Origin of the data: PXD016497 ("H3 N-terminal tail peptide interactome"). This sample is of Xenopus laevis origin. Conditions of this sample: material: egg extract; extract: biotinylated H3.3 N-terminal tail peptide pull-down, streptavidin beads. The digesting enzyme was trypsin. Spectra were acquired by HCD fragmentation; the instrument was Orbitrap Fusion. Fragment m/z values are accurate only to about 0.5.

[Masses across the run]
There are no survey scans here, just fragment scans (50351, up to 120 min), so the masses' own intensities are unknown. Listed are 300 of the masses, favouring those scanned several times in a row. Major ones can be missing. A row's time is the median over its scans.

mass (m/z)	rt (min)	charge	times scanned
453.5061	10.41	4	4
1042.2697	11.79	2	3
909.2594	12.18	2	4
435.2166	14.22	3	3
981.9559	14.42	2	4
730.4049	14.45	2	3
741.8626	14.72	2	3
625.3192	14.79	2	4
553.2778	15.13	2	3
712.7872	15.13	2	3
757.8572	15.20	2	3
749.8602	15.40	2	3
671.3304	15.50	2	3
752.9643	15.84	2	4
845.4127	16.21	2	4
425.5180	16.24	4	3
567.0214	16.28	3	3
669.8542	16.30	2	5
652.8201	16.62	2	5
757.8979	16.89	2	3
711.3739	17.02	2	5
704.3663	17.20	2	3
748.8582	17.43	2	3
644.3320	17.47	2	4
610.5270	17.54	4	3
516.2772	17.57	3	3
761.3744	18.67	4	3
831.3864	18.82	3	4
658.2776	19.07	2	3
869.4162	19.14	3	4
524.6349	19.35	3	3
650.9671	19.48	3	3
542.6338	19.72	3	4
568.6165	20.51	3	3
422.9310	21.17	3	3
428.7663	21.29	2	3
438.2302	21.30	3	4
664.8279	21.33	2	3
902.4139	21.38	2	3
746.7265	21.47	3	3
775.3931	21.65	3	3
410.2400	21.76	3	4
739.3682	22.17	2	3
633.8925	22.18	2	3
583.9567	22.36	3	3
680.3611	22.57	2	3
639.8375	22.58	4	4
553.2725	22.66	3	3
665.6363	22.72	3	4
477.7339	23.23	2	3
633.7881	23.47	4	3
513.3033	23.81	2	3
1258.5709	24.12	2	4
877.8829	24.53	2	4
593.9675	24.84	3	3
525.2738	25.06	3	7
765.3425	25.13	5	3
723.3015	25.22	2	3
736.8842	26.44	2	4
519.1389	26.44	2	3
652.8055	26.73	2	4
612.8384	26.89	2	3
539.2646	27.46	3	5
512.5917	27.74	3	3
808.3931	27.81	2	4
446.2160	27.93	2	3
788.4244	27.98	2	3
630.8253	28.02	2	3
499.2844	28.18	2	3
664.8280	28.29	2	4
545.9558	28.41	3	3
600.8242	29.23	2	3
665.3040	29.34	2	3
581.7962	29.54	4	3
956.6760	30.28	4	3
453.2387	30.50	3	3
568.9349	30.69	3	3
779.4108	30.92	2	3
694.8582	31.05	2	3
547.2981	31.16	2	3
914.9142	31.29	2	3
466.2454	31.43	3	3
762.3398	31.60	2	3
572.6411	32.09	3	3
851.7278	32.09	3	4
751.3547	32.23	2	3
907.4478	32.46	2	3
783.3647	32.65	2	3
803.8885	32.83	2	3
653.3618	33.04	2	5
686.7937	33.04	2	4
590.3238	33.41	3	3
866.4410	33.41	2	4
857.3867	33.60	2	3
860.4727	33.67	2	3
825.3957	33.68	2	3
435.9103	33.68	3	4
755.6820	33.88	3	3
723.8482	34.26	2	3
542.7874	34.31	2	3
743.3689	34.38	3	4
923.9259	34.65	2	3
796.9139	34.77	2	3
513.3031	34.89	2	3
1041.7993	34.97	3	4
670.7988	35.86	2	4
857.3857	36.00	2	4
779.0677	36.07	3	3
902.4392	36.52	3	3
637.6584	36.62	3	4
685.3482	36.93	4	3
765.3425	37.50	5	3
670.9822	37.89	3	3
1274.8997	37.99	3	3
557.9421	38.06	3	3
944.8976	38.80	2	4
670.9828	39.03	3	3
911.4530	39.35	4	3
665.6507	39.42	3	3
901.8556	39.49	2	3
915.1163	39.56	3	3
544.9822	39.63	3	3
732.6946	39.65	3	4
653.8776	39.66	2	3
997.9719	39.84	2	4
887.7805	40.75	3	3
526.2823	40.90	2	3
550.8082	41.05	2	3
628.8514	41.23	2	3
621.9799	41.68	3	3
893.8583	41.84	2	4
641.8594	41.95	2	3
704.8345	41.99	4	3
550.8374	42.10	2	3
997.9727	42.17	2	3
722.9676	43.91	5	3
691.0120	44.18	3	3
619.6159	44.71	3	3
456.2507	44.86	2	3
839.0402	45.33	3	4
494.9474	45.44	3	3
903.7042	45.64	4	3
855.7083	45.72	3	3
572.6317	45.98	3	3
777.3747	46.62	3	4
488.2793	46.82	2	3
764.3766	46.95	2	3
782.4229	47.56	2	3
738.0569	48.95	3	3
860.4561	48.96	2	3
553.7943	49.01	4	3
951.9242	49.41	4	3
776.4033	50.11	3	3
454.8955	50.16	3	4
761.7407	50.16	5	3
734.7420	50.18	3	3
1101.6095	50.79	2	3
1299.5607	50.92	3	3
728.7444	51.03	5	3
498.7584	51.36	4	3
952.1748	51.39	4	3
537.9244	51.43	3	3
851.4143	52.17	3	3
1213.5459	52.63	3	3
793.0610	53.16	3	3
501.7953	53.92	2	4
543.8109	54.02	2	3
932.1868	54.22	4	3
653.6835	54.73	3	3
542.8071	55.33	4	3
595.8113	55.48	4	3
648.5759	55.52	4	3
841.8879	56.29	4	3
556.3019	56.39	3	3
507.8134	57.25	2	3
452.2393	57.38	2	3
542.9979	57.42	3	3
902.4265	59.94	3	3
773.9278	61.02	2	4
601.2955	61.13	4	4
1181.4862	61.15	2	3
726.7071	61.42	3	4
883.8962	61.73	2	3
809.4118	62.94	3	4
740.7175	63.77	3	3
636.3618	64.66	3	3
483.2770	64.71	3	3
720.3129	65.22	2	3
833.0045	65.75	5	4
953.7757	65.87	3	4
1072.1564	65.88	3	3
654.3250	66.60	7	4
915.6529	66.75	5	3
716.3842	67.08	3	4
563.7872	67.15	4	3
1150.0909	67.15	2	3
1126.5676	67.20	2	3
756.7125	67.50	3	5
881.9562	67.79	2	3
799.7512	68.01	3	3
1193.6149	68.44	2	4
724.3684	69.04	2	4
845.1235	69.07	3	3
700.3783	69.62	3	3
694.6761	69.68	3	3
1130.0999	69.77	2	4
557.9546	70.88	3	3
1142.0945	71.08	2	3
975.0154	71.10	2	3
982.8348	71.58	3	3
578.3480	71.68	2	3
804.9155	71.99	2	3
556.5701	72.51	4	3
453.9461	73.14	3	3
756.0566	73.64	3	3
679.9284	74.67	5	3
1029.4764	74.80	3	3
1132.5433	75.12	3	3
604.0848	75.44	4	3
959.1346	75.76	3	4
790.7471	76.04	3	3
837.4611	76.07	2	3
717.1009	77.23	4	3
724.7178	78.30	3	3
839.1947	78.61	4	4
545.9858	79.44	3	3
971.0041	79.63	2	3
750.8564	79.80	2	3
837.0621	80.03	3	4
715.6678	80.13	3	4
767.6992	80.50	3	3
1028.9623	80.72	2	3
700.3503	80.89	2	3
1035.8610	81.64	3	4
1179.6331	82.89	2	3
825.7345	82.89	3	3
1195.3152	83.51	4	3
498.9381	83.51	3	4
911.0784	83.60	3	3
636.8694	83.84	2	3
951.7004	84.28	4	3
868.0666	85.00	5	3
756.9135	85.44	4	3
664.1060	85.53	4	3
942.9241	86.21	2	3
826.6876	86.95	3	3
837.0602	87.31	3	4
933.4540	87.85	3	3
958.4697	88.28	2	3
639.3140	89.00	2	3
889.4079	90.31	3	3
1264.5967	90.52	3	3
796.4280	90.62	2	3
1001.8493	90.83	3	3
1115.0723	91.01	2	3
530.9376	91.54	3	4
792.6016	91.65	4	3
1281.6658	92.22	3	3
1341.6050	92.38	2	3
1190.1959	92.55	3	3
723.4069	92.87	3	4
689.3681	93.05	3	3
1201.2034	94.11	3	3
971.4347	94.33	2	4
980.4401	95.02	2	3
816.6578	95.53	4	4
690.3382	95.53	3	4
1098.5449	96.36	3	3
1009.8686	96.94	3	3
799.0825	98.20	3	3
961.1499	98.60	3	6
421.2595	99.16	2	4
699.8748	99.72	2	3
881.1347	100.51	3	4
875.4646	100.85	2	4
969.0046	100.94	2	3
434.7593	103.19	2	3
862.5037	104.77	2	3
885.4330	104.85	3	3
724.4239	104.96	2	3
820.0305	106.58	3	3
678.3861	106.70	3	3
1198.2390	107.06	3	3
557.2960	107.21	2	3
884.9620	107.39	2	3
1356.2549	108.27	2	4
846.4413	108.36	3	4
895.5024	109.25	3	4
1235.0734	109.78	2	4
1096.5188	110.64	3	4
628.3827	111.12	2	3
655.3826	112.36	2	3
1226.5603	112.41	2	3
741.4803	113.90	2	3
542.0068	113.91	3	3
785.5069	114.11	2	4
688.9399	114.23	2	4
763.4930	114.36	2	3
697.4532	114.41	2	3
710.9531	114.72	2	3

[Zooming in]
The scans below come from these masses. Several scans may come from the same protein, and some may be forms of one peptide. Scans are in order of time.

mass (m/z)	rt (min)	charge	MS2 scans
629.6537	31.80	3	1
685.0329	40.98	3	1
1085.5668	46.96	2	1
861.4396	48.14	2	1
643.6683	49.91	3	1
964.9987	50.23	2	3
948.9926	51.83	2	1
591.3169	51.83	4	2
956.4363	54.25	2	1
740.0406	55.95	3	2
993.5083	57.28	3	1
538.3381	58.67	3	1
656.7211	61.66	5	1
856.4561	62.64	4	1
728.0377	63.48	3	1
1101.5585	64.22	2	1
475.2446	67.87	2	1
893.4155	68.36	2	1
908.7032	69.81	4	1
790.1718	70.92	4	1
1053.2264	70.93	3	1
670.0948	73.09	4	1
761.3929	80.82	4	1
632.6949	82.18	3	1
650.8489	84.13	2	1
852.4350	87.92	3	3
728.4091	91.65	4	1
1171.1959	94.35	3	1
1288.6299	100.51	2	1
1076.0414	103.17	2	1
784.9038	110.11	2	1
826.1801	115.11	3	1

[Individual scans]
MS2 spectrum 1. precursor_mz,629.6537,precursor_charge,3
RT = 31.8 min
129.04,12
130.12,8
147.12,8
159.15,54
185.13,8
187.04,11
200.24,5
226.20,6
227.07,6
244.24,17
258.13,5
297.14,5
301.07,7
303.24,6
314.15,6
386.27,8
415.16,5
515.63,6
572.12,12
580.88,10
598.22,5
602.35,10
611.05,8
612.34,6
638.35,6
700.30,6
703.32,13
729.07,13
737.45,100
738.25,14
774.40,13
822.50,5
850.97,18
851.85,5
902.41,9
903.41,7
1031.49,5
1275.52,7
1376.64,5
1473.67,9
Peptide: SVGGIPTDEEQATGLERK
Reliability: 99%
Not ruled out: n/a
Protein: Cytochrome c oxidase subunit 5B, mitochondrial (cox5b.2.L, Q6INN4)
Peaks accounted for: 129.04 -> y1-H2O+, 147.12 -> y1+, 159.15 -> a2+, 187.04 -> b2+, 226.20 -> b3-H2O+, 227.07 -> b3-NH3+, 244.24 -> b3+, 301.07 -> b4+, 303.24 -> y2+, 386.27 -> a5+, 415.16 -> y3-NH3+, 572.12 -> y10-H2O++ or y10-NH3++, 580.88 -> y10++, 602.35 -> y5+, 612.34 -> b7+, 638.35 -> y11++, 703.32 -> y6+, 737.45 -> y13++, 774.40 -> y7+, 822.50 -> y15++, 850.97 -> y16++, 902.41 -> y8+, 903.41 -> y8+ M+1, 1031.49 -> y9+, 1275.52 -> y11+, 1376.64 -> y12+, 1473.67 -> y13+

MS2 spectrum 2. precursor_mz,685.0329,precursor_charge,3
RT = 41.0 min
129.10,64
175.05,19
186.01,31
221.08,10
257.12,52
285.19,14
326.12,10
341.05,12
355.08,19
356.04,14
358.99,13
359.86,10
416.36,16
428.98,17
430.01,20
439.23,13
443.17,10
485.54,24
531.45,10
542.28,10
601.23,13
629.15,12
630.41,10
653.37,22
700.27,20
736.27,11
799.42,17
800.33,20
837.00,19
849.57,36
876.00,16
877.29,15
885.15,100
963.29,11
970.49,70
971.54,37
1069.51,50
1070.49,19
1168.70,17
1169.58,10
Peptide: AGGVASGFTHVVPNEVDIKR
Reliability: 99%
Not ruled out: n/a
Protein: Gelsolin (gsn.S, A0A8J0TN99)
Peaks accounted for: 129.10 -> b2+, 175.05 -> y1+, 186.01 -> b3+, 257.12 -> a4+, 285.19 -> b4+ or y2-H2O+, 416.36 -> y3+, 443.17 -> b6+ or b10++, 531.45 -> y4+, 542.28 -> b12++, 629.15 -> b8-H2O+, 630.41 -> y5+, 653.37 -> y11++, 849.57 -> y15++, 876.00 -> b18++ or y16-H2O++, 885.15 -> y16++, 963.29 -> y18++, 970.49 -> y8+, 971.54 -> y8+ M+1, 1069.51 -> y9+, 1070.49 -> y9+ M+1, 1168.70 -> y10+, 1169.58 -> y10+ M+1

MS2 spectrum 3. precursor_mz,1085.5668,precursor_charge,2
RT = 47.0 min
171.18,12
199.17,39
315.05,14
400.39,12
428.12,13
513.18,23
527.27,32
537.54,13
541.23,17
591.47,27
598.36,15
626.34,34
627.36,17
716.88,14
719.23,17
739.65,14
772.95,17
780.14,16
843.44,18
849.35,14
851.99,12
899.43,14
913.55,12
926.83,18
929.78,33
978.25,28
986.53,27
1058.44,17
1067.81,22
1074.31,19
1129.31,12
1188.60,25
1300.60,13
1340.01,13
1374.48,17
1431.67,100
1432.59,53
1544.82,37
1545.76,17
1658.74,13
Peptide: VVISNLIGGENPEEKSEEVK
Reliability: 99%
Not ruled out: n/a
Protein: MGC83495 protein (vwa5a.2.L, Q6IND5)
Peaks accounted for: 171.18 -> a2+, 199.17 -> b2+, 513.18 -> b5+, 591.47 -> y5+, 598.36 -> a6+, 626.34 -> b6+, 627.36 -> b6+ M+1, 719.23 -> y6+, 739.65 -> b7+, 772.95 -> y14++, 929.78 -> y17++, 986.53 -> y18++, 1074.31 -> y9+, 1188.60 -> y10+, 1300.60 -> y11-NH3+, 1374.48 -> y12+, 1431.67 -> y13+, 1432.59 -> y13+ M+1, 1544.82 -> y14+, 1545.76 -> y14+ M+1

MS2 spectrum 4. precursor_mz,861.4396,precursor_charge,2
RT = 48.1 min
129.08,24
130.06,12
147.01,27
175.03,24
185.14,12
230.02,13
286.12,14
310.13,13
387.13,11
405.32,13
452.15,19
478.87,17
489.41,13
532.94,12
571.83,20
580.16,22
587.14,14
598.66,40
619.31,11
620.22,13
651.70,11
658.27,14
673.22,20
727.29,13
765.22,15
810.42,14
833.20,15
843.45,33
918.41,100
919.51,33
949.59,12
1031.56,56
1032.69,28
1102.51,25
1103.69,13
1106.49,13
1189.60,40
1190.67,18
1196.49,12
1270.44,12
Peptide: SSETQSALGPALQAAYK
Reliability: 99%
Not ruled out: n/a
Protein: Protein transport protein Sec24A (sec24a.L, A0A974HSI1)
Peaks accounted for: 129.08 -> y1-H2O+, 147.01 -> y1+ or a2+, 175.03 -> b2+, 286.12 -> b3-H2O+, 310.13 -> y2+, 387.13 -> b4-H2O+, 452.15 -> y4+, 580.16 -> y5+, 620.22 -> b6+, 673.22 -> b7-H2O+, 918.41 -> y9+, 919.51 -> y9+ M+1, 1031.56 -> y10+, 1032.69 -> y10+ M+1, 1102.51 -> y11+, 1103.69 -> y11+ M+1, 1189.60 -> y12+, 1190.67 -> y12+ M+1, 1270.44 -> b13+

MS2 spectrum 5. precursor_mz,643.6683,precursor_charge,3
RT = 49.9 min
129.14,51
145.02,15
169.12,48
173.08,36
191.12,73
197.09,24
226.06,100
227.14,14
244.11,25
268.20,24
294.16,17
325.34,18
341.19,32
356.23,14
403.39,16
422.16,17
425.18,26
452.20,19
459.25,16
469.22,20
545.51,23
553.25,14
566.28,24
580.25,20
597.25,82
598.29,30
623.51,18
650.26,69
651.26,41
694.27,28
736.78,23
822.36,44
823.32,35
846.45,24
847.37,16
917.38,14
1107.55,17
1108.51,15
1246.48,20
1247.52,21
Peptide: GAKPDQPQPPVMPQPVATA
Reliability: 90%
Not ruled out: n/a
Protein: Small ribosomal subunit protein uS3B (rps3-b, P47835)
Peaks accounted for: 129.14 -> b3++ or b2+, 173.08 -> y2-H2O+, 191.12 -> y2+, 244.11 -> y3-H2O+, 452.20 -> b5-NH3+, 469.22 -> b5+, 580.25 -> b6-NH3+, 597.25 -> b6+, 598.29 -> b6+ M+1, 694.27 -> b7+, 736.78 -> b14++, 822.36 -> b8+, 1107.55 -> y11+, 1246.48 -> b12+

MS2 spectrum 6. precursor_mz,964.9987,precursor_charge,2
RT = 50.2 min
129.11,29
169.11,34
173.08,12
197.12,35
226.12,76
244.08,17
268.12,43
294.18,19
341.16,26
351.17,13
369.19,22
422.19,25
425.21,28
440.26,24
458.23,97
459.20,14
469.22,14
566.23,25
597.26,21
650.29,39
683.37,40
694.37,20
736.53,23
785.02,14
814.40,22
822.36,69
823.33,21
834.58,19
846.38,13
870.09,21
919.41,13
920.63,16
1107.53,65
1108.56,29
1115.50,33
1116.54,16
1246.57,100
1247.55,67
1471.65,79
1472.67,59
The same neutral mass as scan 5, in a different charge state and at about the same time. Shared peaks include scan 5's b5+, b6+, b7+, b8+, b12+, b14++ and y11+.
Peptide: GAKPDQPQPPVMPQPVATA
Reliability: 99%
Not ruled out: n/a
Protein: Small ribosomal subunit protein uS3B (rps3-b, P47835)
Peaks accounted for: 129.11 -> b2+, 173.08 -> y2-H2O+, 244.08 -> y3-H2O+, 440.26 -> y5-H2O+, 458.23 -> y5+, 459.20 -> y5+ M+1, 469.22 -> b5+, 597.26 -> b6+, 683.37 -> y7+, 694.37 -> b7+, 736.53 -> b14++, 785.02 -> b15++, 814.40 -> y8+, 822.36 -> b8+, 823.33 -> b8+ M+1, 834.58 -> b16++, 870.09 -> b17++, 919.41 -> b9+, 920.63 -> b18++, 1107.53 -> y11+, 1108.56 -> y11+ M+1, 1115.50 -> b11+, 1116.54 -> b11+ M+1, 1246.57 -> b12+, 1247.55 -> b12+ M+1, 1471.65 -> b14+, 1472.67 -> b14+ M+1

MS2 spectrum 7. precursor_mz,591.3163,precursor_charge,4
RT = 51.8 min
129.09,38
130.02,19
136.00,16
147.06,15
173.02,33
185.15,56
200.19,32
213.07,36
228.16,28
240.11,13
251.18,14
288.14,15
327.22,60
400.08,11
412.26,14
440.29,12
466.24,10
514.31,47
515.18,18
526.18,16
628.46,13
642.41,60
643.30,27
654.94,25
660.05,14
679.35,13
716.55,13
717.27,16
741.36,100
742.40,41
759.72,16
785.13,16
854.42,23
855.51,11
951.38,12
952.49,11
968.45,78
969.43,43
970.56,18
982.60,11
Peptide: QALGERLYPRVQ[+0.9840]AMQPAFASK
Reliability: 30%
Not ruled out: QALGERLYPRVQAMQPAFASK picked at isotope +1, probability 5%; QALGERLYPRVQAMQ[+0.9840]PAFASK, probability 5%; another sequence or form, probability 60%
Protein: E3 ubiquitin-protein ligase UBR5 (ubr5.L, A0A8J1KYW4), if the peptide is right
Peaks accounted for under the best match: 129.09 -> y1-H2O+, 136.00 -> imm Y, 147.06 -> y1+, 200.19 -> b2+, 288.14 -> y3-NH3+, 440.29 -> y8++, 466.24 -> b8++, 642.41 -> b11++, 716.55 -> y13++, 854.42 -> y15++

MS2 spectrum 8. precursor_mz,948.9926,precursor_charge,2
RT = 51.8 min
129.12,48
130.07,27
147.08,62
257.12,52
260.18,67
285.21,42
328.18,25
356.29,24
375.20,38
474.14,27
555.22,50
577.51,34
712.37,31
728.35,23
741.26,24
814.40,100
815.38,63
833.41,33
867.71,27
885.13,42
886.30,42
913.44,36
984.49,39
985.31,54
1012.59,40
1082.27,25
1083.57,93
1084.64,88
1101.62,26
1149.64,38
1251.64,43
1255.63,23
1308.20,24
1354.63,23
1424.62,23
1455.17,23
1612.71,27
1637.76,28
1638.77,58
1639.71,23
Against scan 2, this peptide measures about 156.11 Da lighter. Moved by the same mass: that scan's y3+ to 260.18 (y2+ here), y4+ to 375.20 (y3+ here), y5+ to 474.14 (y4+ here), y8+ to 814.40 (y7+ here), y9+ to 913.44 (y8+ here).
Peptide: AGGVASGFTHVVPNEVDIK
Reliability: 99%
Not ruled out: n/a
Protein: Gelsolin (gsn.S, A0A8J0TN99)
Peaks accounted for: 129.12 -> b2+ or y1-H2O+, 147.08 -> y1+, 257.12 -> a4+, 260.18 -> y2+, 285.21 -> b4+, 328.18 -> a5+, 356.29 -> b5+, 375.20 -> y3+, 474.14 -> y4+, 712.37 -> b15++, 728.35 -> y13++, 814.40 -> y7+, 815.38 -> y7+ M+1, 885.13 -> y17++, 913.44 -> y8+, 984.49 -> b11+, 1012.59 -> y9+, 1083.57 -> b12+, 1149.64 -> y10+, 1612.71 -> y15+, 1637.76 -> b17+

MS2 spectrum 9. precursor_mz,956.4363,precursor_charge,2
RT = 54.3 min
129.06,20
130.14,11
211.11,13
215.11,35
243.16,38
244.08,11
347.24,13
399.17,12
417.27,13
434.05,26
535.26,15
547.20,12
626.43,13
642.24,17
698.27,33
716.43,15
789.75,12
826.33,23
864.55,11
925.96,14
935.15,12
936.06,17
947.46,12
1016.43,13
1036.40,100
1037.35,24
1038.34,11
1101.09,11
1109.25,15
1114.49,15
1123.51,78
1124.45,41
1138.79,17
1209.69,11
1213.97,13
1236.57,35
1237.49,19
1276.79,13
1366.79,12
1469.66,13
Peptide: IESNCELSPIQYTDGDK
Reliability: 99%
Not ruled out: n/a
Protein: MGC83495 protein (vwa5a.2.L, Q6IND5)
Peaks accounted for: 129.06 -> y1-H2O+, 215.11 -> a2+, 243.16 -> b2+, 434.05 -> y4+, 535.26 -> y5+, 547.20 -> b5+, 698.27 -> y6+, 826.33 -> y7+, 947.46 -> precursor-H2O++, 1036.40 -> y9+, 1037.35 -> y9+ M+1, 1123.51 -> y10+, 1124.45 -> y10+ M+1, 1236.57 -> y11+, 1237.49 -> y11+ M+1

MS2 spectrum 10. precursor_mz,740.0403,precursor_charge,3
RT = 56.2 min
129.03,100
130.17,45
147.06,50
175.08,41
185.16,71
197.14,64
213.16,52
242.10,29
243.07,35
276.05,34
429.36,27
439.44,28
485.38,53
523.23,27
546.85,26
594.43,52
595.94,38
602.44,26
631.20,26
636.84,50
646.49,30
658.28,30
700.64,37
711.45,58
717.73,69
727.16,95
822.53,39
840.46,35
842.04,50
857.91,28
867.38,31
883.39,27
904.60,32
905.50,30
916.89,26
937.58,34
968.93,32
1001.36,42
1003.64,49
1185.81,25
Peptide: LVNQM[+15.9949]DADMGGTEILEPLKK
Reliability: 80%
Not ruled out: LVNQMDADM[+15.9949]GGTEILEPLKK, probability 10%
The fragments leave the site open.
Protein: MGC83495 protein (vwa5a.2.L, Q6IND5)
Peaks accounted for under the best match: 129.03 -> y1-H2O+, 147.06 -> y1+, 185.16 -> a2+, 213.16 -> b2+, 439.44 -> y12+++, 485.38 -> y4+, 602.44 -> b5+, 658.28 -> y12++, 727.16 -> y6+, 840.46 -> y7+, 867.38 -> b16++, 1003.64 -> y18++

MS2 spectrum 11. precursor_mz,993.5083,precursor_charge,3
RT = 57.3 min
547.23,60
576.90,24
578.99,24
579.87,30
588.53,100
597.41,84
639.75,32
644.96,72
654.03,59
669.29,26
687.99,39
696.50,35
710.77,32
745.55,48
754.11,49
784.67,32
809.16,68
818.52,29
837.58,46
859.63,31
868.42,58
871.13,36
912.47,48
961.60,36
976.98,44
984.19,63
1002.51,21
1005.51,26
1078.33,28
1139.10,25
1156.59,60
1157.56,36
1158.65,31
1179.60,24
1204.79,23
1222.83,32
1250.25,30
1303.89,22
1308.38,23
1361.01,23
Peptide: LRGNEVQAHSTLLSQTSPYNDMYIIK
Reliability: 90%
Not ruled out: n/a
Protein: Centrosomal protein 85kDa S homeolog (cep85.S, A0A8J0Q356)
Peaks accounted for: 578.99 -> y9++, 597.41 -> b11++, 654.03 -> b12++, 669.29 -> b6+, 710.77 -> b13++, 754.11 -> b14++, 868.42 -> b8+ or b16++, 912.47 -> b17++, 1005.51 -> b9+, 1156.59 -> y9+, 1157.56 -> y9+ M+1, 1303.89 -> b23++

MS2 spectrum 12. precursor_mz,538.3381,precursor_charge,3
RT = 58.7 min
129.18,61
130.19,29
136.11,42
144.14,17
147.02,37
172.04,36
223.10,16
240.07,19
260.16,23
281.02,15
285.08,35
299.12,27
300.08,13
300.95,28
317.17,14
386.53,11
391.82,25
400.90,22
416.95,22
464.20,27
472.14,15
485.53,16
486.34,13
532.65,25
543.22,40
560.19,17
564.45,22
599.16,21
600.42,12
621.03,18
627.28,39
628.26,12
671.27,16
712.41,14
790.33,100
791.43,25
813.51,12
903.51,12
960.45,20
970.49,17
Peptide: RIDSAKETLILLLK
Reliability: 99%
Not ruled out: n/a
Protein: MGC83495 protein (vwa5a.2.L, Q6IND5)
Peaks accounted for: 129.18 -> a1+ or y1-H2O+, 147.02 -> y1+, 260.16 -> y2+, 391.82 -> b7-H2O++, 400.90 -> b7++, 472.14 -> b4+, 532.65 -> precursor-H2O+++, 543.22 -> b5+, 564.45 -> b10++, 599.16 -> y5+, 621.03 -> b11++, 671.27 -> b6+, 712.41 -> y6+, 813.51 -> y7+

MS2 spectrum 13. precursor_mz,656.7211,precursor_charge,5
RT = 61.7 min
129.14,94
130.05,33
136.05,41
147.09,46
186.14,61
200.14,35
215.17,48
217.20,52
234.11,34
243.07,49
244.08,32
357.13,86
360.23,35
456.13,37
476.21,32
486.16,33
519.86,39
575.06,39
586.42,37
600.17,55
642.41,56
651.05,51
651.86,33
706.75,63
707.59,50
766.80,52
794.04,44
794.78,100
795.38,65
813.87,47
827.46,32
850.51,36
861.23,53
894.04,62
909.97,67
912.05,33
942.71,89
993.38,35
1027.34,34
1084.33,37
Peptide: IENVPFDVTVLHESPAMAAQHGMVDDGSGKK
Reliability: 90%
Not ruled out: n/a
Protein: Gelsolin (gsn.S, A0A8J0TN99)
Peaks accounted for: 129.14 -> y1-H2O+, 147.09 -> y1+, 215.17 -> a2+, 243.07 -> b2+, 357.13 -> b3+, 456.13 -> b4+, 476.21 -> y5+, 766.80 -> y15++, 850.51 -> y17++, 894.04 -> y18++, 909.97 -> y26+++, 993.38 -> y10+, 1027.34 -> y20++

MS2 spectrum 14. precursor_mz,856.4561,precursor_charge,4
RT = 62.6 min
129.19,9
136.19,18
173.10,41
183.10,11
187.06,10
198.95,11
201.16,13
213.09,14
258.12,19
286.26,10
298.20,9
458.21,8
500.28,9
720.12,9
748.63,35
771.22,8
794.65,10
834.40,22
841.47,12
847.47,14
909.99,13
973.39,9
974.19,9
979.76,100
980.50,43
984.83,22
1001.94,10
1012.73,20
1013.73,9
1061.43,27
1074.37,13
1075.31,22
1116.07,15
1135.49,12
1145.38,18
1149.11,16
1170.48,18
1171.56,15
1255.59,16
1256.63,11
Peptide: SLGEVPIVETELKKESGELKPEDDVTVGPAQK picked at isotope +1
Reliability: 90%
Not ruled out: n/a
Protein: Coatomer subunit beta (copb1.S, Q498K6)
Peaks accounted for: 173.10 -> a2+, 183.10 -> b2-H2O+, 201.16 -> b2+, 258.12 -> b3+, 500.28 -> y5+, 979.76 -> y27+++, 1012.73 -> y28+++, 1075.31 -> b20-H2O++, 1255.59 -> y12+, 1256.63 -> y12+ M+1

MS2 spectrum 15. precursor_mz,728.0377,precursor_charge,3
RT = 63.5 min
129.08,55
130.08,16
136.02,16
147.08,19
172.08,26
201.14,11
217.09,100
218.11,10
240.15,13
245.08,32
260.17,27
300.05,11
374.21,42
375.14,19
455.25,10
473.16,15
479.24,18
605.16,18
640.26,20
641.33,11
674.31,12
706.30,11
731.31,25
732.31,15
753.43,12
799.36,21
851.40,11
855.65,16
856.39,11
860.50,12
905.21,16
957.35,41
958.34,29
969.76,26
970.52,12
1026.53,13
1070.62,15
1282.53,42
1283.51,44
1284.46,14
Peptide: MIEVLGEKPDLPEGPSDDLK
Reliability: 50%
Not ruled out: MIEVLGEKPDLPEGPSDDIK, probability 50%
Mass alone cannot separate the I and L versions.
Protein: Gelsolin (gsn.S, A0A8J0TN99)
Peaks accounted for under the best match: 129.08 -> y1-H2O+, 147.08 -> y1+, 217.09 -> a2+, 245.08 -> b2+, 260.17 -> y2+, 374.21 -> b3+, 375.14 -> y3+, 455.25 -> b4-H2O+, 473.16 -> b4+, 479.24 -> y9++, 674.31 -> y6+, 706.30 -> y13++, 731.31 -> y7+, 732.31 -> y7+ M+1, 799.36 -> y15++, 855.65 -> y16++, 860.50 -> y8+, 905.21 -> y17++, 957.35 -> y9+, 958.34 -> y9+ M+1, 969.76 -> y18++, 1070.62 -> y10+, 1282.53 -> y12+

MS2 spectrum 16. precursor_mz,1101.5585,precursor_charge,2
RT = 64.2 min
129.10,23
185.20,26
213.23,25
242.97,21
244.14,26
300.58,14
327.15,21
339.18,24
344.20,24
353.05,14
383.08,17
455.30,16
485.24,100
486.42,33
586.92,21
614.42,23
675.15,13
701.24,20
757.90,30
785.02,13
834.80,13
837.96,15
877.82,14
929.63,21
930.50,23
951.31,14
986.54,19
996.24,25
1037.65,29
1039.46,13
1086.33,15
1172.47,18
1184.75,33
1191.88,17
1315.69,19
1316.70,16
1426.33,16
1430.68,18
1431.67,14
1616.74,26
Peptide: LVNQMDADMGGTEILEPLKK
Reliability: 99%
Not ruled out: n/a
Protein: MGC83495 protein (vwa5a.2.L, Q6IND5)
Peaks accounted for: 129.10 -> y1-H2O+, 185.20 -> a2+, 213.23 -> b2+, 327.15 -> b3+, 455.30 -> b4+, 485.24 -> y4+, 486.42 -> y4+ M+1, 614.42 -> y5+, 701.24 -> b6+, 929.63 -> y17-H2O++, 986.54 -> y18-H2O++, 1184.75 -> y11+, 1315.69 -> y12+, 1316.70 -> y12+ M+1, 1430.68 -> y13+, 1431.67 -> y13+ M+1, 1616.74 -> y15+

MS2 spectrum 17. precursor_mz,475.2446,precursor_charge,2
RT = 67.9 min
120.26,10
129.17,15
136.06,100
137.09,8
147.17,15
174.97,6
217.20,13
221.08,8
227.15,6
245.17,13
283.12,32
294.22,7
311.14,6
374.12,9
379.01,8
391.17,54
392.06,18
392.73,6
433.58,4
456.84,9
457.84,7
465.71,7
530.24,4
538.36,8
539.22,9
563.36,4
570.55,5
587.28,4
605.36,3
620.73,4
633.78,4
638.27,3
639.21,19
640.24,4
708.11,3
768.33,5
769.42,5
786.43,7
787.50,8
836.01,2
Peptide: YFTFPFK
Reliability: 99%
Not ruled out: n/a
Protein: Glycogen debranching enzyme (agl.L, A0A1L8GN75)
Peaks accounted for: 120.26 -> imm F, 129.17 -> y1-H2O+, 147.17 -> y1+, 283.12 -> a2+, 294.22 -> y2+, 311.14 -> b2+, 374.12 -> y3-NH3+, 391.17 -> y3+, 392.06 -> y3+ M+1, 538.36 -> y4+, 638.27 -> b5-H2O+, 639.21 -> y5+, 640.24 -> y5+ M+1, 768.33 -> y6-H2O+, 786.43 -> y6+

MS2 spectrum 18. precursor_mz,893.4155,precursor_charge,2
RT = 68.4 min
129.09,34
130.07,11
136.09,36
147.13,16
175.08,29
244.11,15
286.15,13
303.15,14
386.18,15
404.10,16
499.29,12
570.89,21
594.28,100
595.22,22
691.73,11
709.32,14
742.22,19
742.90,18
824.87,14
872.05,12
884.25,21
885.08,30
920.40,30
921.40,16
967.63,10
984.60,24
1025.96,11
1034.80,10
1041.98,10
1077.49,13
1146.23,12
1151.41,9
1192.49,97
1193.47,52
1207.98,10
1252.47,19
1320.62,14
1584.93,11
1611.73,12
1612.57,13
Peptide: [+42.0106]-METIERFQDAGYQR
Reliability: 99%
Not ruled out: n/a
Protein: Centrosomal protein 85kDa S homeolog (cep85.S, A0A8J0Q356)
Peaks accounted for: 136.09 -> imm Y, 175.08 -> y1+, 286.15 -> y2-NH3+, 303.15 -> y2+ or b2+, 386.18 -> b3-H2O+, 404.10 -> b3+, 499.29 -> b4-H2O+, 570.89 -> y9++, 594.28 -> y5+, 595.22 -> y5+ M+1, 691.73 -> y11++, 709.32 -> y6+, 742.22 -> y12++ or b12++, 884.25 -> precursor-H2O++, 984.60 -> y8+, 1077.49 -> b8+, 1192.49 -> b9+, 1193.47 -> b9+ M+1, 1252.47 -> y10-NH3+, 1320.62 -> b11+, 1611.73 -> b13+

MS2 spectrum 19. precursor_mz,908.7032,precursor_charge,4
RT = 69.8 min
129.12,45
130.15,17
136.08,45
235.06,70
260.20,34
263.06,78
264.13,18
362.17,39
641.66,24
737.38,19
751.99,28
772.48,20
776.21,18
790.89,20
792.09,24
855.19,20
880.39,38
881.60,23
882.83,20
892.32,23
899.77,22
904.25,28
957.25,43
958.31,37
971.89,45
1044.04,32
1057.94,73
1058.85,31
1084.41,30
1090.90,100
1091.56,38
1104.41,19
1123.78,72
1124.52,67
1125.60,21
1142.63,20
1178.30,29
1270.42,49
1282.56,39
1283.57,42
Peptide: VYVVEEGMEREKMIEVLGEKPDLPEGPSDDLK picked at isotope +1
Reliability: 45%
Not ruled out: VYVVEEGMEREKMIEVLGEKPDLPEGPSDDIK picked at isotope +1, probability 45%
Mass alone cannot separate the I and L versions.
Protein: Gelsolin (gsn.S, A0A8J0TN99)
Peaks accounted for under the best match: 129.12 -> y1-H2O+, 136.08 -> imm Y, 235.06 -> a2+, 260.20 -> y2+, 263.06 -> b2+, 362.17 -> b3+, 641.66 -> b16+++ or y12++, 776.21 -> b7+, 790.89 -> b13++, 855.19 -> y16++, 892.32 -> b23+++, 904.25 -> precursor-H2O++++, 957.25 -> y9+, 971.89 -> y26+++, 1091.56 -> y20++, 1123.78 -> y30+++, 1124.52 -> b30+++, 1178.30 -> y31+++, 1282.56 -> y12+

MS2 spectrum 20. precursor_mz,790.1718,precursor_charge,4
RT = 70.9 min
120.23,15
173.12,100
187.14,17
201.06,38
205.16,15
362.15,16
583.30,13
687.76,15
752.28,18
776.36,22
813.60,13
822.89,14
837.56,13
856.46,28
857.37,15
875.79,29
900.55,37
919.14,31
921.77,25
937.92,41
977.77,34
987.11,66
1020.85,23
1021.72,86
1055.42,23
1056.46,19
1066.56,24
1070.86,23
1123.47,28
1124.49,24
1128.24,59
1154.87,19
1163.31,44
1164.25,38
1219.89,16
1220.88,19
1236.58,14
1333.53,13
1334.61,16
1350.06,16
Peptide: SIFGEDALANVSIEKPIHLGPEASVTGHIR
Reliability: 99%
Not ruled out: n/a
Protein: Coatomer subunit beta (copb1.S, Q498K6)
Peaks accounted for: 120.23 -> imm F, 173.12 -> a2+, 201.06 -> b2+, 583.30 -> y5+, 752.28 -> y21+++ or y7-NH3+, 813.60 -> y23+++, 856.46 -> y16++, 875.79 -> y25+++, 937.92 -> y27+++, 977.77 -> y18++, 1020.85 -> y19++, 1066.56 -> y10+, 1070.86 -> y20++, 1123.47 -> y11+, 1124.49 -> y11+ M+1, 1163.31 -> y22++, 1219.89 -> y23++, 1236.58 -> y12+

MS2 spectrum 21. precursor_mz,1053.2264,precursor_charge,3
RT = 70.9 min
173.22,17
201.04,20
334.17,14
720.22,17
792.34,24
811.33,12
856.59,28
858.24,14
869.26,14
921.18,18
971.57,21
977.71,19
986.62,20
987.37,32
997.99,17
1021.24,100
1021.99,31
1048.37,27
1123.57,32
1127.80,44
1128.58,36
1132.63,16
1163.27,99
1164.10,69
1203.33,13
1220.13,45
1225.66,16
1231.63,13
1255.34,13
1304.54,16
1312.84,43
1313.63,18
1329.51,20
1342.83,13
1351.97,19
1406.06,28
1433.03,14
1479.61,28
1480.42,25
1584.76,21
Same neutral mass as scan 20, in a different charge state and at about the same time. Recurring here: scan 20's b2+, y11+, y16++, y18++, y19++, y22++ and y23++.
Peptide: SIFGEDALANVSIEKPIHLGPEASVTGHIR
Reliability: 90%
Not ruled out: n/a
Protein: Coatomer subunit beta (copb1.S, Q498K6)
Peaks accounted for: 173.22 -> a2+, 201.04 -> b2+, 720.22 -> b7+, 792.34 -> y15++, 856.59 -> y16++, 921.18 -> y17++, 977.71 -> y18++, 986.62 -> y28+++, 1021.24 -> y19++, 1123.57 -> y11+, 1127.80 -> y21++, 1163.27 -> y22++, 1220.13 -> y23++, 1255.34 -> y24++, 1312.84 -> y25++, 1406.06 -> y27++, 1479.61 -> y28++

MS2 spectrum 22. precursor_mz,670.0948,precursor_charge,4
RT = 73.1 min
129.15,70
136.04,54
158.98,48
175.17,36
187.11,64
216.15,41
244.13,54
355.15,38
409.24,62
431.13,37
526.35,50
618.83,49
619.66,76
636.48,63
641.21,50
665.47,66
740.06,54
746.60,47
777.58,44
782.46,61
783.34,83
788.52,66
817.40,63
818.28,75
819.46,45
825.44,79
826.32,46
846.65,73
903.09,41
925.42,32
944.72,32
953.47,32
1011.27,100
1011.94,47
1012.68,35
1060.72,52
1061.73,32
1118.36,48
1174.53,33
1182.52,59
Peptide: VSQQDVDTLLREGANSFGESLQKR
Reliability: 99%
Not ruled out: n/a
Protein: MGC83295 protein (nup205.S, Q642R6)
Peaks accounted for: 158.98 -> a2+, 175.17 -> y1+, 187.11 -> b2+, 431.13 -> y3+, 526.35 -> y4-H2O+ or y9++, 788.52 -> y21+++, 817.40 -> y7+, 846.65 -> y15++, 903.09 -> y16++, 953.47 -> y17++, 1011.27 -> y18++, 1060.72 -> y19++, 1118.36 -> y20++, 1182.52 -> y21++

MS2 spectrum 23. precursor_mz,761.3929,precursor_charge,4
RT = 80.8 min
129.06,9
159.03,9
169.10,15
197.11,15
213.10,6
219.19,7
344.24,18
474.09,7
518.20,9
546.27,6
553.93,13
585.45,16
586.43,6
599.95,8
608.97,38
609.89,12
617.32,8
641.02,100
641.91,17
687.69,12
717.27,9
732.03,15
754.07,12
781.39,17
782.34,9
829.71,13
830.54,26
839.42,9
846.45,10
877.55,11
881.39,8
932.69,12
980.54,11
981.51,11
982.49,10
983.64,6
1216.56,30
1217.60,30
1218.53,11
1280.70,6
Peptide: LKNPEWAPDFGEPVFVPSWGATVSGARK
Reliability: 90%
Not ruled out: n/a
Protein: Formimidoyltransferase-cyclodeaminase (XELAEV_18044802mg, A0A974BZQ9)
Peaks accounted for: 129.06 -> y1-H2O+, 159.03 -> imm W, 518.20 -> y5+, 553.93 -> y16+++, 608.97 -> y12++, 617.32 -> y6+, 732.03 -> y14++, 781.39 -> y15++, 829.71 -> y16++, 839.42 -> b7+, 846.45 -> y9+, 1216.56 -> y12+

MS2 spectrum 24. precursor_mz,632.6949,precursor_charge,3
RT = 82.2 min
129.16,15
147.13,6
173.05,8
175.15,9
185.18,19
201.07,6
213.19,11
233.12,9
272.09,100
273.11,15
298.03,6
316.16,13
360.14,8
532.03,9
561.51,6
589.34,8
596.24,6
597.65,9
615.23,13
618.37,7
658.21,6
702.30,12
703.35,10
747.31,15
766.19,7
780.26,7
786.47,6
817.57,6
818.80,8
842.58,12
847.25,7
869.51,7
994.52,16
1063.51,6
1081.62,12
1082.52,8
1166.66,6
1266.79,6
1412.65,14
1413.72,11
Peptide: LVINRLGLDSLAPFDPR
Reliability: 99%
Not ruled out: n/a
Protein: Formimidoyltransferase-cyclodeaminase (XELAEV_18044802mg, A0A974BZQ9)
Peaks accounted for: 175.15 -> y1+, 185.18 -> a2+, 213.19 -> b2+, 272.09 -> y2+, 316.16 -> y5++, 596.24 -> b5+, 597.65 -> b11++, 702.30 -> y6+, 842.58 -> y15++, 994.52 -> b9+, 1063.51 -> b10-H2O+, 1081.62 -> b10+, 1082.52 -> b10+ M+1, 1166.66 -> a11+

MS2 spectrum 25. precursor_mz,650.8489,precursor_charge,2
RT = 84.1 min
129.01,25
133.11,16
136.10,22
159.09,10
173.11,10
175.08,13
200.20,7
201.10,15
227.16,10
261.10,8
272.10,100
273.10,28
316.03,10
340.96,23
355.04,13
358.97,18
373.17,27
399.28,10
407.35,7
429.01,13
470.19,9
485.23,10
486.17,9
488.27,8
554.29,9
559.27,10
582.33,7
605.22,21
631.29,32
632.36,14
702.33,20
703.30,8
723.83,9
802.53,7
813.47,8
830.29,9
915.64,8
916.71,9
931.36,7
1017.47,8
Compared with scan 24, the neutral mass is about 595.38 Da lighter. Shared peaks include scan 24's y1+, y2+ and y6+. Moved by the same mass: scan 24's b9+ to 399.28 (b4+ here).
Peptide: LGLDSLAPFDPR
Reliability: 99%
Not ruled out: n/a
Protein: Formimidoyltransferase-cyclodeaminase (XELAEV_18044802mg, A0A974BZQ9)
Peaks accounted for: 175.08 -> y1+, 272.10 -> y2+, 399.28 -> b4+, 582.33 -> b6-NH3+, 631.29 -> y5+, 632.36 -> y5+ M+1, 702.33 -> y6+, 703.30 -> y6+ M+1, 1017.47 -> y9+

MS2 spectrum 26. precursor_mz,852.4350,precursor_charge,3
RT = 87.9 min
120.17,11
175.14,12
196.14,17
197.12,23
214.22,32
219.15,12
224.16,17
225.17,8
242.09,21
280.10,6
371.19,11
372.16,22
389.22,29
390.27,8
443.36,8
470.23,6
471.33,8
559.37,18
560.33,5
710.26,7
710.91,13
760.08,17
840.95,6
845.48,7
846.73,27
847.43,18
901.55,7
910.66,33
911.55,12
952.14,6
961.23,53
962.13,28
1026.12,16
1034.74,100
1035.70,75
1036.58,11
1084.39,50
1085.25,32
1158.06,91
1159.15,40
Peptide: QLFVFTDGEVGNTNFVIDEVRR
Reliability: 90%
Not ruled out: n/a
Protein: MGC83495 protein (vwa5a.2.L, Q6IND5)
Peaks accounted for: 120.17 -> imm F, 175.14 -> y1+, 214.22 -> a2+, 224.16 -> b2-H2O+, 242.09 -> b2+, 280.10 -> y4++, 371.19 -> b3-H2O+, 372.16 -> b3-NH3+, 389.22 -> b3+, 390.27 -> b3+ M+1, 470.23 -> b4-H2O+, 471.33 -> b4-NH3+, 559.37 -> y4+, 560.33 -> y4+ M+1, 710.26 -> y12++, 760.08 -> y13++, 846.73 -> precursor-H2O+++, 901.55 -> y16-H2O++, 910.66 -> y16++, 952.14 -> y17-H2O++, 961.23 -> y17++, 1034.74 -> y18++, 1084.39 -> y19++, 1158.06 -> y20++

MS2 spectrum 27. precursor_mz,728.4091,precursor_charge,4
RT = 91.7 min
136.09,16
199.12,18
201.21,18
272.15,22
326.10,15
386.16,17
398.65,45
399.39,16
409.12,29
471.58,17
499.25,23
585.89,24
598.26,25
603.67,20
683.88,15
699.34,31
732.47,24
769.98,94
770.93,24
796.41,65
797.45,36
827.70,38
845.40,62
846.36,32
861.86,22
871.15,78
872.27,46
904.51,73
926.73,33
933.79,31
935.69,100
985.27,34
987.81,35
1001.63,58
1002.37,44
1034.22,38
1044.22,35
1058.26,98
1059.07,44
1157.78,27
Peptide: LSFVRELPVESDGAVRFVLPTVLNPR
Reliability: 99%
Not ruled out: n/a
Protein: MGC83495 protein (vwa5a.2.L, Q6IND5)
Peaks accounted for: 201.21 -> b2+, 272.15 -> y2+, 386.16 -> y3+, 398.65 -> y7++, 471.58 -> b8++, 499.25 -> y4+, 585.89 -> b10++, 598.26 -> y5+, 699.34 -> y6+, 732.47 -> b6+ or y13-H2O++, 769.98 -> y14++, 796.41 -> y7+, 797.45 -> y7+ M+1, 827.70 -> y15++, 845.40 -> b7+, 846.36 -> b7+ M+1, 861.86 -> y16-H2O++, 871.15 -> y16++, 904.51 -> y24+++, 935.69 -> y17++, 985.27 -> y18++, 1001.63 -> b18++, 1058.26 -> b19++

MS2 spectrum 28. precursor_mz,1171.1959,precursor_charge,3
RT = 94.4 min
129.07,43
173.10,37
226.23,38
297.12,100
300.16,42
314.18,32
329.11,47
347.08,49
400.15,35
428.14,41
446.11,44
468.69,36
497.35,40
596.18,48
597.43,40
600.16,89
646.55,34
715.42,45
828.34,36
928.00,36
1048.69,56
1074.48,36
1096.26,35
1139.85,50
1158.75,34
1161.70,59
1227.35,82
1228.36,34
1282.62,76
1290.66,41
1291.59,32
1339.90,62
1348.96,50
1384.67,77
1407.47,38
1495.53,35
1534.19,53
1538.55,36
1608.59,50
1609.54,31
Peptide: GAMSVSLVADQNPFSQSALNSDDCFVLDHGSDGK
Reliability: 90%
Not ruled out: n/a
Protein: Gelsolin (gsn.S, A0A8J0TN99)
Peaks accounted for: 129.07 -> b2+ or y1-H2O+, 329.11 -> b4-H2O+, 347.08 -> b4+, 428.14 -> b5-H2O+, 446.11 -> b5+, 600.16 -> y6+, 715.42 -> y7+, 828.34 -> y8+, 1074.48 -> y10+, 1227.35 -> y23++, 1348.96 -> y25++, 1407.47 -> y13+, 1534.19 -> y29++, 1608.59 -> y15+, 1609.54 -> y15+ M+1

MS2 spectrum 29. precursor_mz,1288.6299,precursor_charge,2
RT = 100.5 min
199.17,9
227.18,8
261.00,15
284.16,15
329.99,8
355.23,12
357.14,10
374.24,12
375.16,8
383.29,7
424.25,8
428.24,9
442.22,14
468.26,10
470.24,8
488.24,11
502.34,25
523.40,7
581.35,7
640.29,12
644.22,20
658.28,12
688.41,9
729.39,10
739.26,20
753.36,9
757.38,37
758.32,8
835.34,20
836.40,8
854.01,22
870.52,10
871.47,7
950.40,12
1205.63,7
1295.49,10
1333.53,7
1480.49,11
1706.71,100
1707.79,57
Peptide: ILGVSASEIPEGQETDDFWGALGGK
Reliability: 99%
Not ruled out: n/a
Protein: Gelsolin (gsn.S, A0A8J0TN99)
Peaks accounted for: 199.17 -> a2+, 227.18 -> b2+, 261.00 -> y3+, 284.16 -> b3+, 355.23 -> a4+, 357.14 -> y4-NH3+, 374.24 -> y4+, 383.29 -> b4+, 428.24 -> y5-NH3+, 442.22 -> a5+, 470.24 -> b5+, 502.34 -> y6+, 523.40 -> b6-H2O+, 688.41 -> y7+, 729.39 -> a8+, 739.26 -> b8-H2O+, 757.38 -> b8+, 758.32 -> b8+ M+1, 835.34 -> y8+, 836.40 -> y8+ M+1, 854.01 -> y16++, 870.52 -> b9+, 871.47 -> b9+ M+1, 950.40 -> y9+, 1295.49 -> y12+, 1480.49 -> y14+, 1706.71 -> y16+, 1707.79 -> y16+ M+1

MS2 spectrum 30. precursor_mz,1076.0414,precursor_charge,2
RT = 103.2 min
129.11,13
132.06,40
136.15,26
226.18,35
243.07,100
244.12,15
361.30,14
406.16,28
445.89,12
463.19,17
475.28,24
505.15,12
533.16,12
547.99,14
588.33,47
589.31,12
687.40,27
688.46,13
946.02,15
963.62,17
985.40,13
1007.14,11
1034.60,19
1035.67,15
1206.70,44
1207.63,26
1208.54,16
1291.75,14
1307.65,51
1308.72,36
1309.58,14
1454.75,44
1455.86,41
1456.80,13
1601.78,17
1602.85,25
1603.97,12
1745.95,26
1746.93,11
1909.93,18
Peptide: NQYGSFFTGDAYLVLNTIK
Reliability: 99%
Not ruled out: n/a
Protein: Gelsolin (gsn.S, A0A8J0TN99)
Peaks accounted for: 129.11 -> y1-H2O+, 136.15 -> imm Y, 226.18 -> b2-NH3+, 243.07 -> b2+, 361.30 -> y3+, 406.16 -> b3+, 463.19 -> b4+, 475.28 -> y4+, 533.16 -> b5-NH3+, 588.33 -> y5+, 589.31 -> y5+ M+1, 687.40 -> y6+, 688.46 -> y6+ M+1, 946.02 -> y17-H2O++, 963.62 -> y8+, 985.40 -> b9-NH3+, 1034.60 -> y9+, 1035.67 -> y9+ M+1, 1206.70 -> y11+, 1207.63 -> y11+ M+1, 1307.65 -> y12+, 1308.72 -> y12+ M+1, 1454.75 -> y13+, 1455.86 -> y13+ M+1, 1601.78 -> y14+, 1745.95 -> y16+, 1746.93 -> y16+ M+1

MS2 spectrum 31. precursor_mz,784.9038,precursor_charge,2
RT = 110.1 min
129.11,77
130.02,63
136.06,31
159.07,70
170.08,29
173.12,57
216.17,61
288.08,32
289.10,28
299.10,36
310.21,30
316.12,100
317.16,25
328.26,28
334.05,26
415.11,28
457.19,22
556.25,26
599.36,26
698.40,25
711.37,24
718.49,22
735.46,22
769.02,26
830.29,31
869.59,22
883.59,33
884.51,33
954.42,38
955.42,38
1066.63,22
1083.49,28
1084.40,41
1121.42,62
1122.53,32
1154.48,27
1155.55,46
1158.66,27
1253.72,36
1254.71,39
Peptide: WEVAEAVLDVFYK
Reliability: 99%
Not ruled out: n/a
Protein: MGC83295 protein (nup205.S, Q642R6)
Peaks accounted for: 129.11 -> y1-H2O+, 136.06 -> imm Y, 288.08 -> a2+, 310.21 -> y2+, 316.12 -> b2+, 415.11 -> b3+, 457.19 -> y3+, 556.25 -> y4+, 883.59 -> y7+, 954.42 -> y8+, 1066.63 -> y9-NH3+, 1083.49 -> y9+, 1154.48 -> y10+, 1253.72 -> y11+

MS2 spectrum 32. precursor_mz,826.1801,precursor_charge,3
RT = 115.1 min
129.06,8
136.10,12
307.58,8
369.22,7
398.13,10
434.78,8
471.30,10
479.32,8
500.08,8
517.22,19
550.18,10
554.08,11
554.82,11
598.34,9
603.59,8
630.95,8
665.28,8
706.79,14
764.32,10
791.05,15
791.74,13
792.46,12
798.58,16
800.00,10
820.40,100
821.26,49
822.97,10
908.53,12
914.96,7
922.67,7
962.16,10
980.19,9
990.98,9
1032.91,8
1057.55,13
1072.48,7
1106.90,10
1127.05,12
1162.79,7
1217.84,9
Peptide: unidentified

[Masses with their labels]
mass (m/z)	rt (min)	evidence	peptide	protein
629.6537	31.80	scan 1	SVGGIPTDEEQATGLERK	cox5b.2.L
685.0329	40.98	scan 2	AGGVASGFTHVVPNEVDIKR	gsn.S
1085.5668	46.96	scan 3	VVISNLIGGENPEEKSEEVK	vwa5a.2.L
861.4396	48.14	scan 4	SSETQSALGPALQAAYK	sec24a.L
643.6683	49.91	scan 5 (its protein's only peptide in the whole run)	GAKPDQPQPPVMPQPVATA	rps3-b (rests on one peptide)
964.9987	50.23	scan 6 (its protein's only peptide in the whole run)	GAKPDQPQPPVMPQPVATA	rps3-b (rests on one peptide)
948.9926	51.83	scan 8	AGGVASGFTHVVPNEVDIK	gsn.S
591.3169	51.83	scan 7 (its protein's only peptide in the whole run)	QALGERLYPRVQ[+0.9840]AMQPAFASK (only a guess)	ubr5.L, if the peptide is right (rests on one peptide)
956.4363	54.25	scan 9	IESNCELSPIQYTDGDK	vwa5a.2.L
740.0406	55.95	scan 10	LVNQM[+15.9949]DADMGGTEILEPLKK (site uncertain)	vwa5a.2.L
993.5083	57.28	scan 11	LRGNEVQAHSTLLSQTSPYNDMYIIK	cep85.S
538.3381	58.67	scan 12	RIDSAKETLILLLK	vwa5a.2.L
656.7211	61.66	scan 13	IENVPFDVTVLHESPAMAAQHGMVDDGSGKK	gsn.S
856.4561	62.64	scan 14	SLGEVPIVETELKKESGELKPEDDVTVGPAQK picked at isotope +1	copb1.S
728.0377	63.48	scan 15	MIEVLGEKPDLPEGPSDDLK (I or L uncertain)	gsn.S
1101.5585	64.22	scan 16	LVNQMDADMGGTEILEPLKK	vwa5a.2.L
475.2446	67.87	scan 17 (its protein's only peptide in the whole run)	YFTFPFK	agl.L (rests on one peptide)
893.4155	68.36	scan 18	[+42.0106]-METIERFQDAGYQR	cep85.S
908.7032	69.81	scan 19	VYVVEEGMEREKMIEVLGEKPDLPEGPSDDLK picked at isotope +1 (I or L uncertain)	gsn.S
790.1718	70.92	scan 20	SIFGEDALANVSIEKPIHLGPEASVTGHIR	copb1.S
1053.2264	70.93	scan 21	SIFGEDALANVSIEKPIHLGPEASVTGHIR	copb1.S
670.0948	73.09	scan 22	VSQQDVDTLLREGANSFGESLQKR	nup205.S
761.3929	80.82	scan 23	LKNPEWAPDFGEPVFVPSWGATVSGARK	Formimidoyltransferase-cyclodeaminase (A0A974BZQ9)
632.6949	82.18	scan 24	LVINRLGLDSLAPFDPR	Formimidoyltransferase-cyclodeaminase (A0A974BZQ9)
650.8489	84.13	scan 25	LGLDSLAPFDPR	Formimidoyltransferase-cyclodeaminase (A0A974BZQ9)
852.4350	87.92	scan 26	QLFVFTDGEVGNTNFVIDEVRR	vwa5a.2.L
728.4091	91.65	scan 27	LSFVRELPVESDGAVRFVLPTVLNPR	vwa5a.2.L
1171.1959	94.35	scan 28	GAMSVSLVADQNPFSQSALNSDDCFVLDHGSDGK	gsn.S
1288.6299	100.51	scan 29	ILGVSASEIPEGQETDDFWGALGGK	gsn.S
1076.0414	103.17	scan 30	NQYGSFFTGDAYLVLNTIK	gsn.S
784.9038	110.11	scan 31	WEVAEAVLDVFYK	nup205.S
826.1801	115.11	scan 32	unknown	-

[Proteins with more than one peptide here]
- Scans 2, 8, 13, 15, 19, 28, 29 and 30: 8 peptides of Gelsolin (gsn.S, A0A8J0TN99). These scans cover residues 49-67, 134-153, 223-254, 273-306, 382-412 and 594-618 of its 751 residues.
- Scans 3, 9, 10, 12, 16, 26 and 27: 6 peptides of MGC83495 protein (vwa5a.2.L, Q6IND5). These scans cover residues 128-153, 194-210, 304-317, 355-374, 387-408 and 550-569 of its 861 residues.
- Scans 11 and 18: 2 peptides of Centrosomal protein 85kDa S homeolog (cep85.S, A0A8J0Q356). These scans cover residues 1-14 and 295-320 of its 711 residues.
- Scans 14, 20 and 21: 2 peptides of Coatomer subunit beta (copb1.S, Q498K6). These scans cover residues 482-513 and 899-928 of its 953 residues.
- Scans 22 and 31: 2 peptides of MGC83295 protein (nup205.S, Q642R6). These scans cover residues 756-768 and 1954-1977 of its 2011 residues.
- Scans 23, 24 and 25: 3 peptides of Formimidoyltransferase-cyclodeaminase (XELAEV_18044802mg, A0A974BZQ9). These scans cover residues 153-180 and 302-318 of its 551 residues.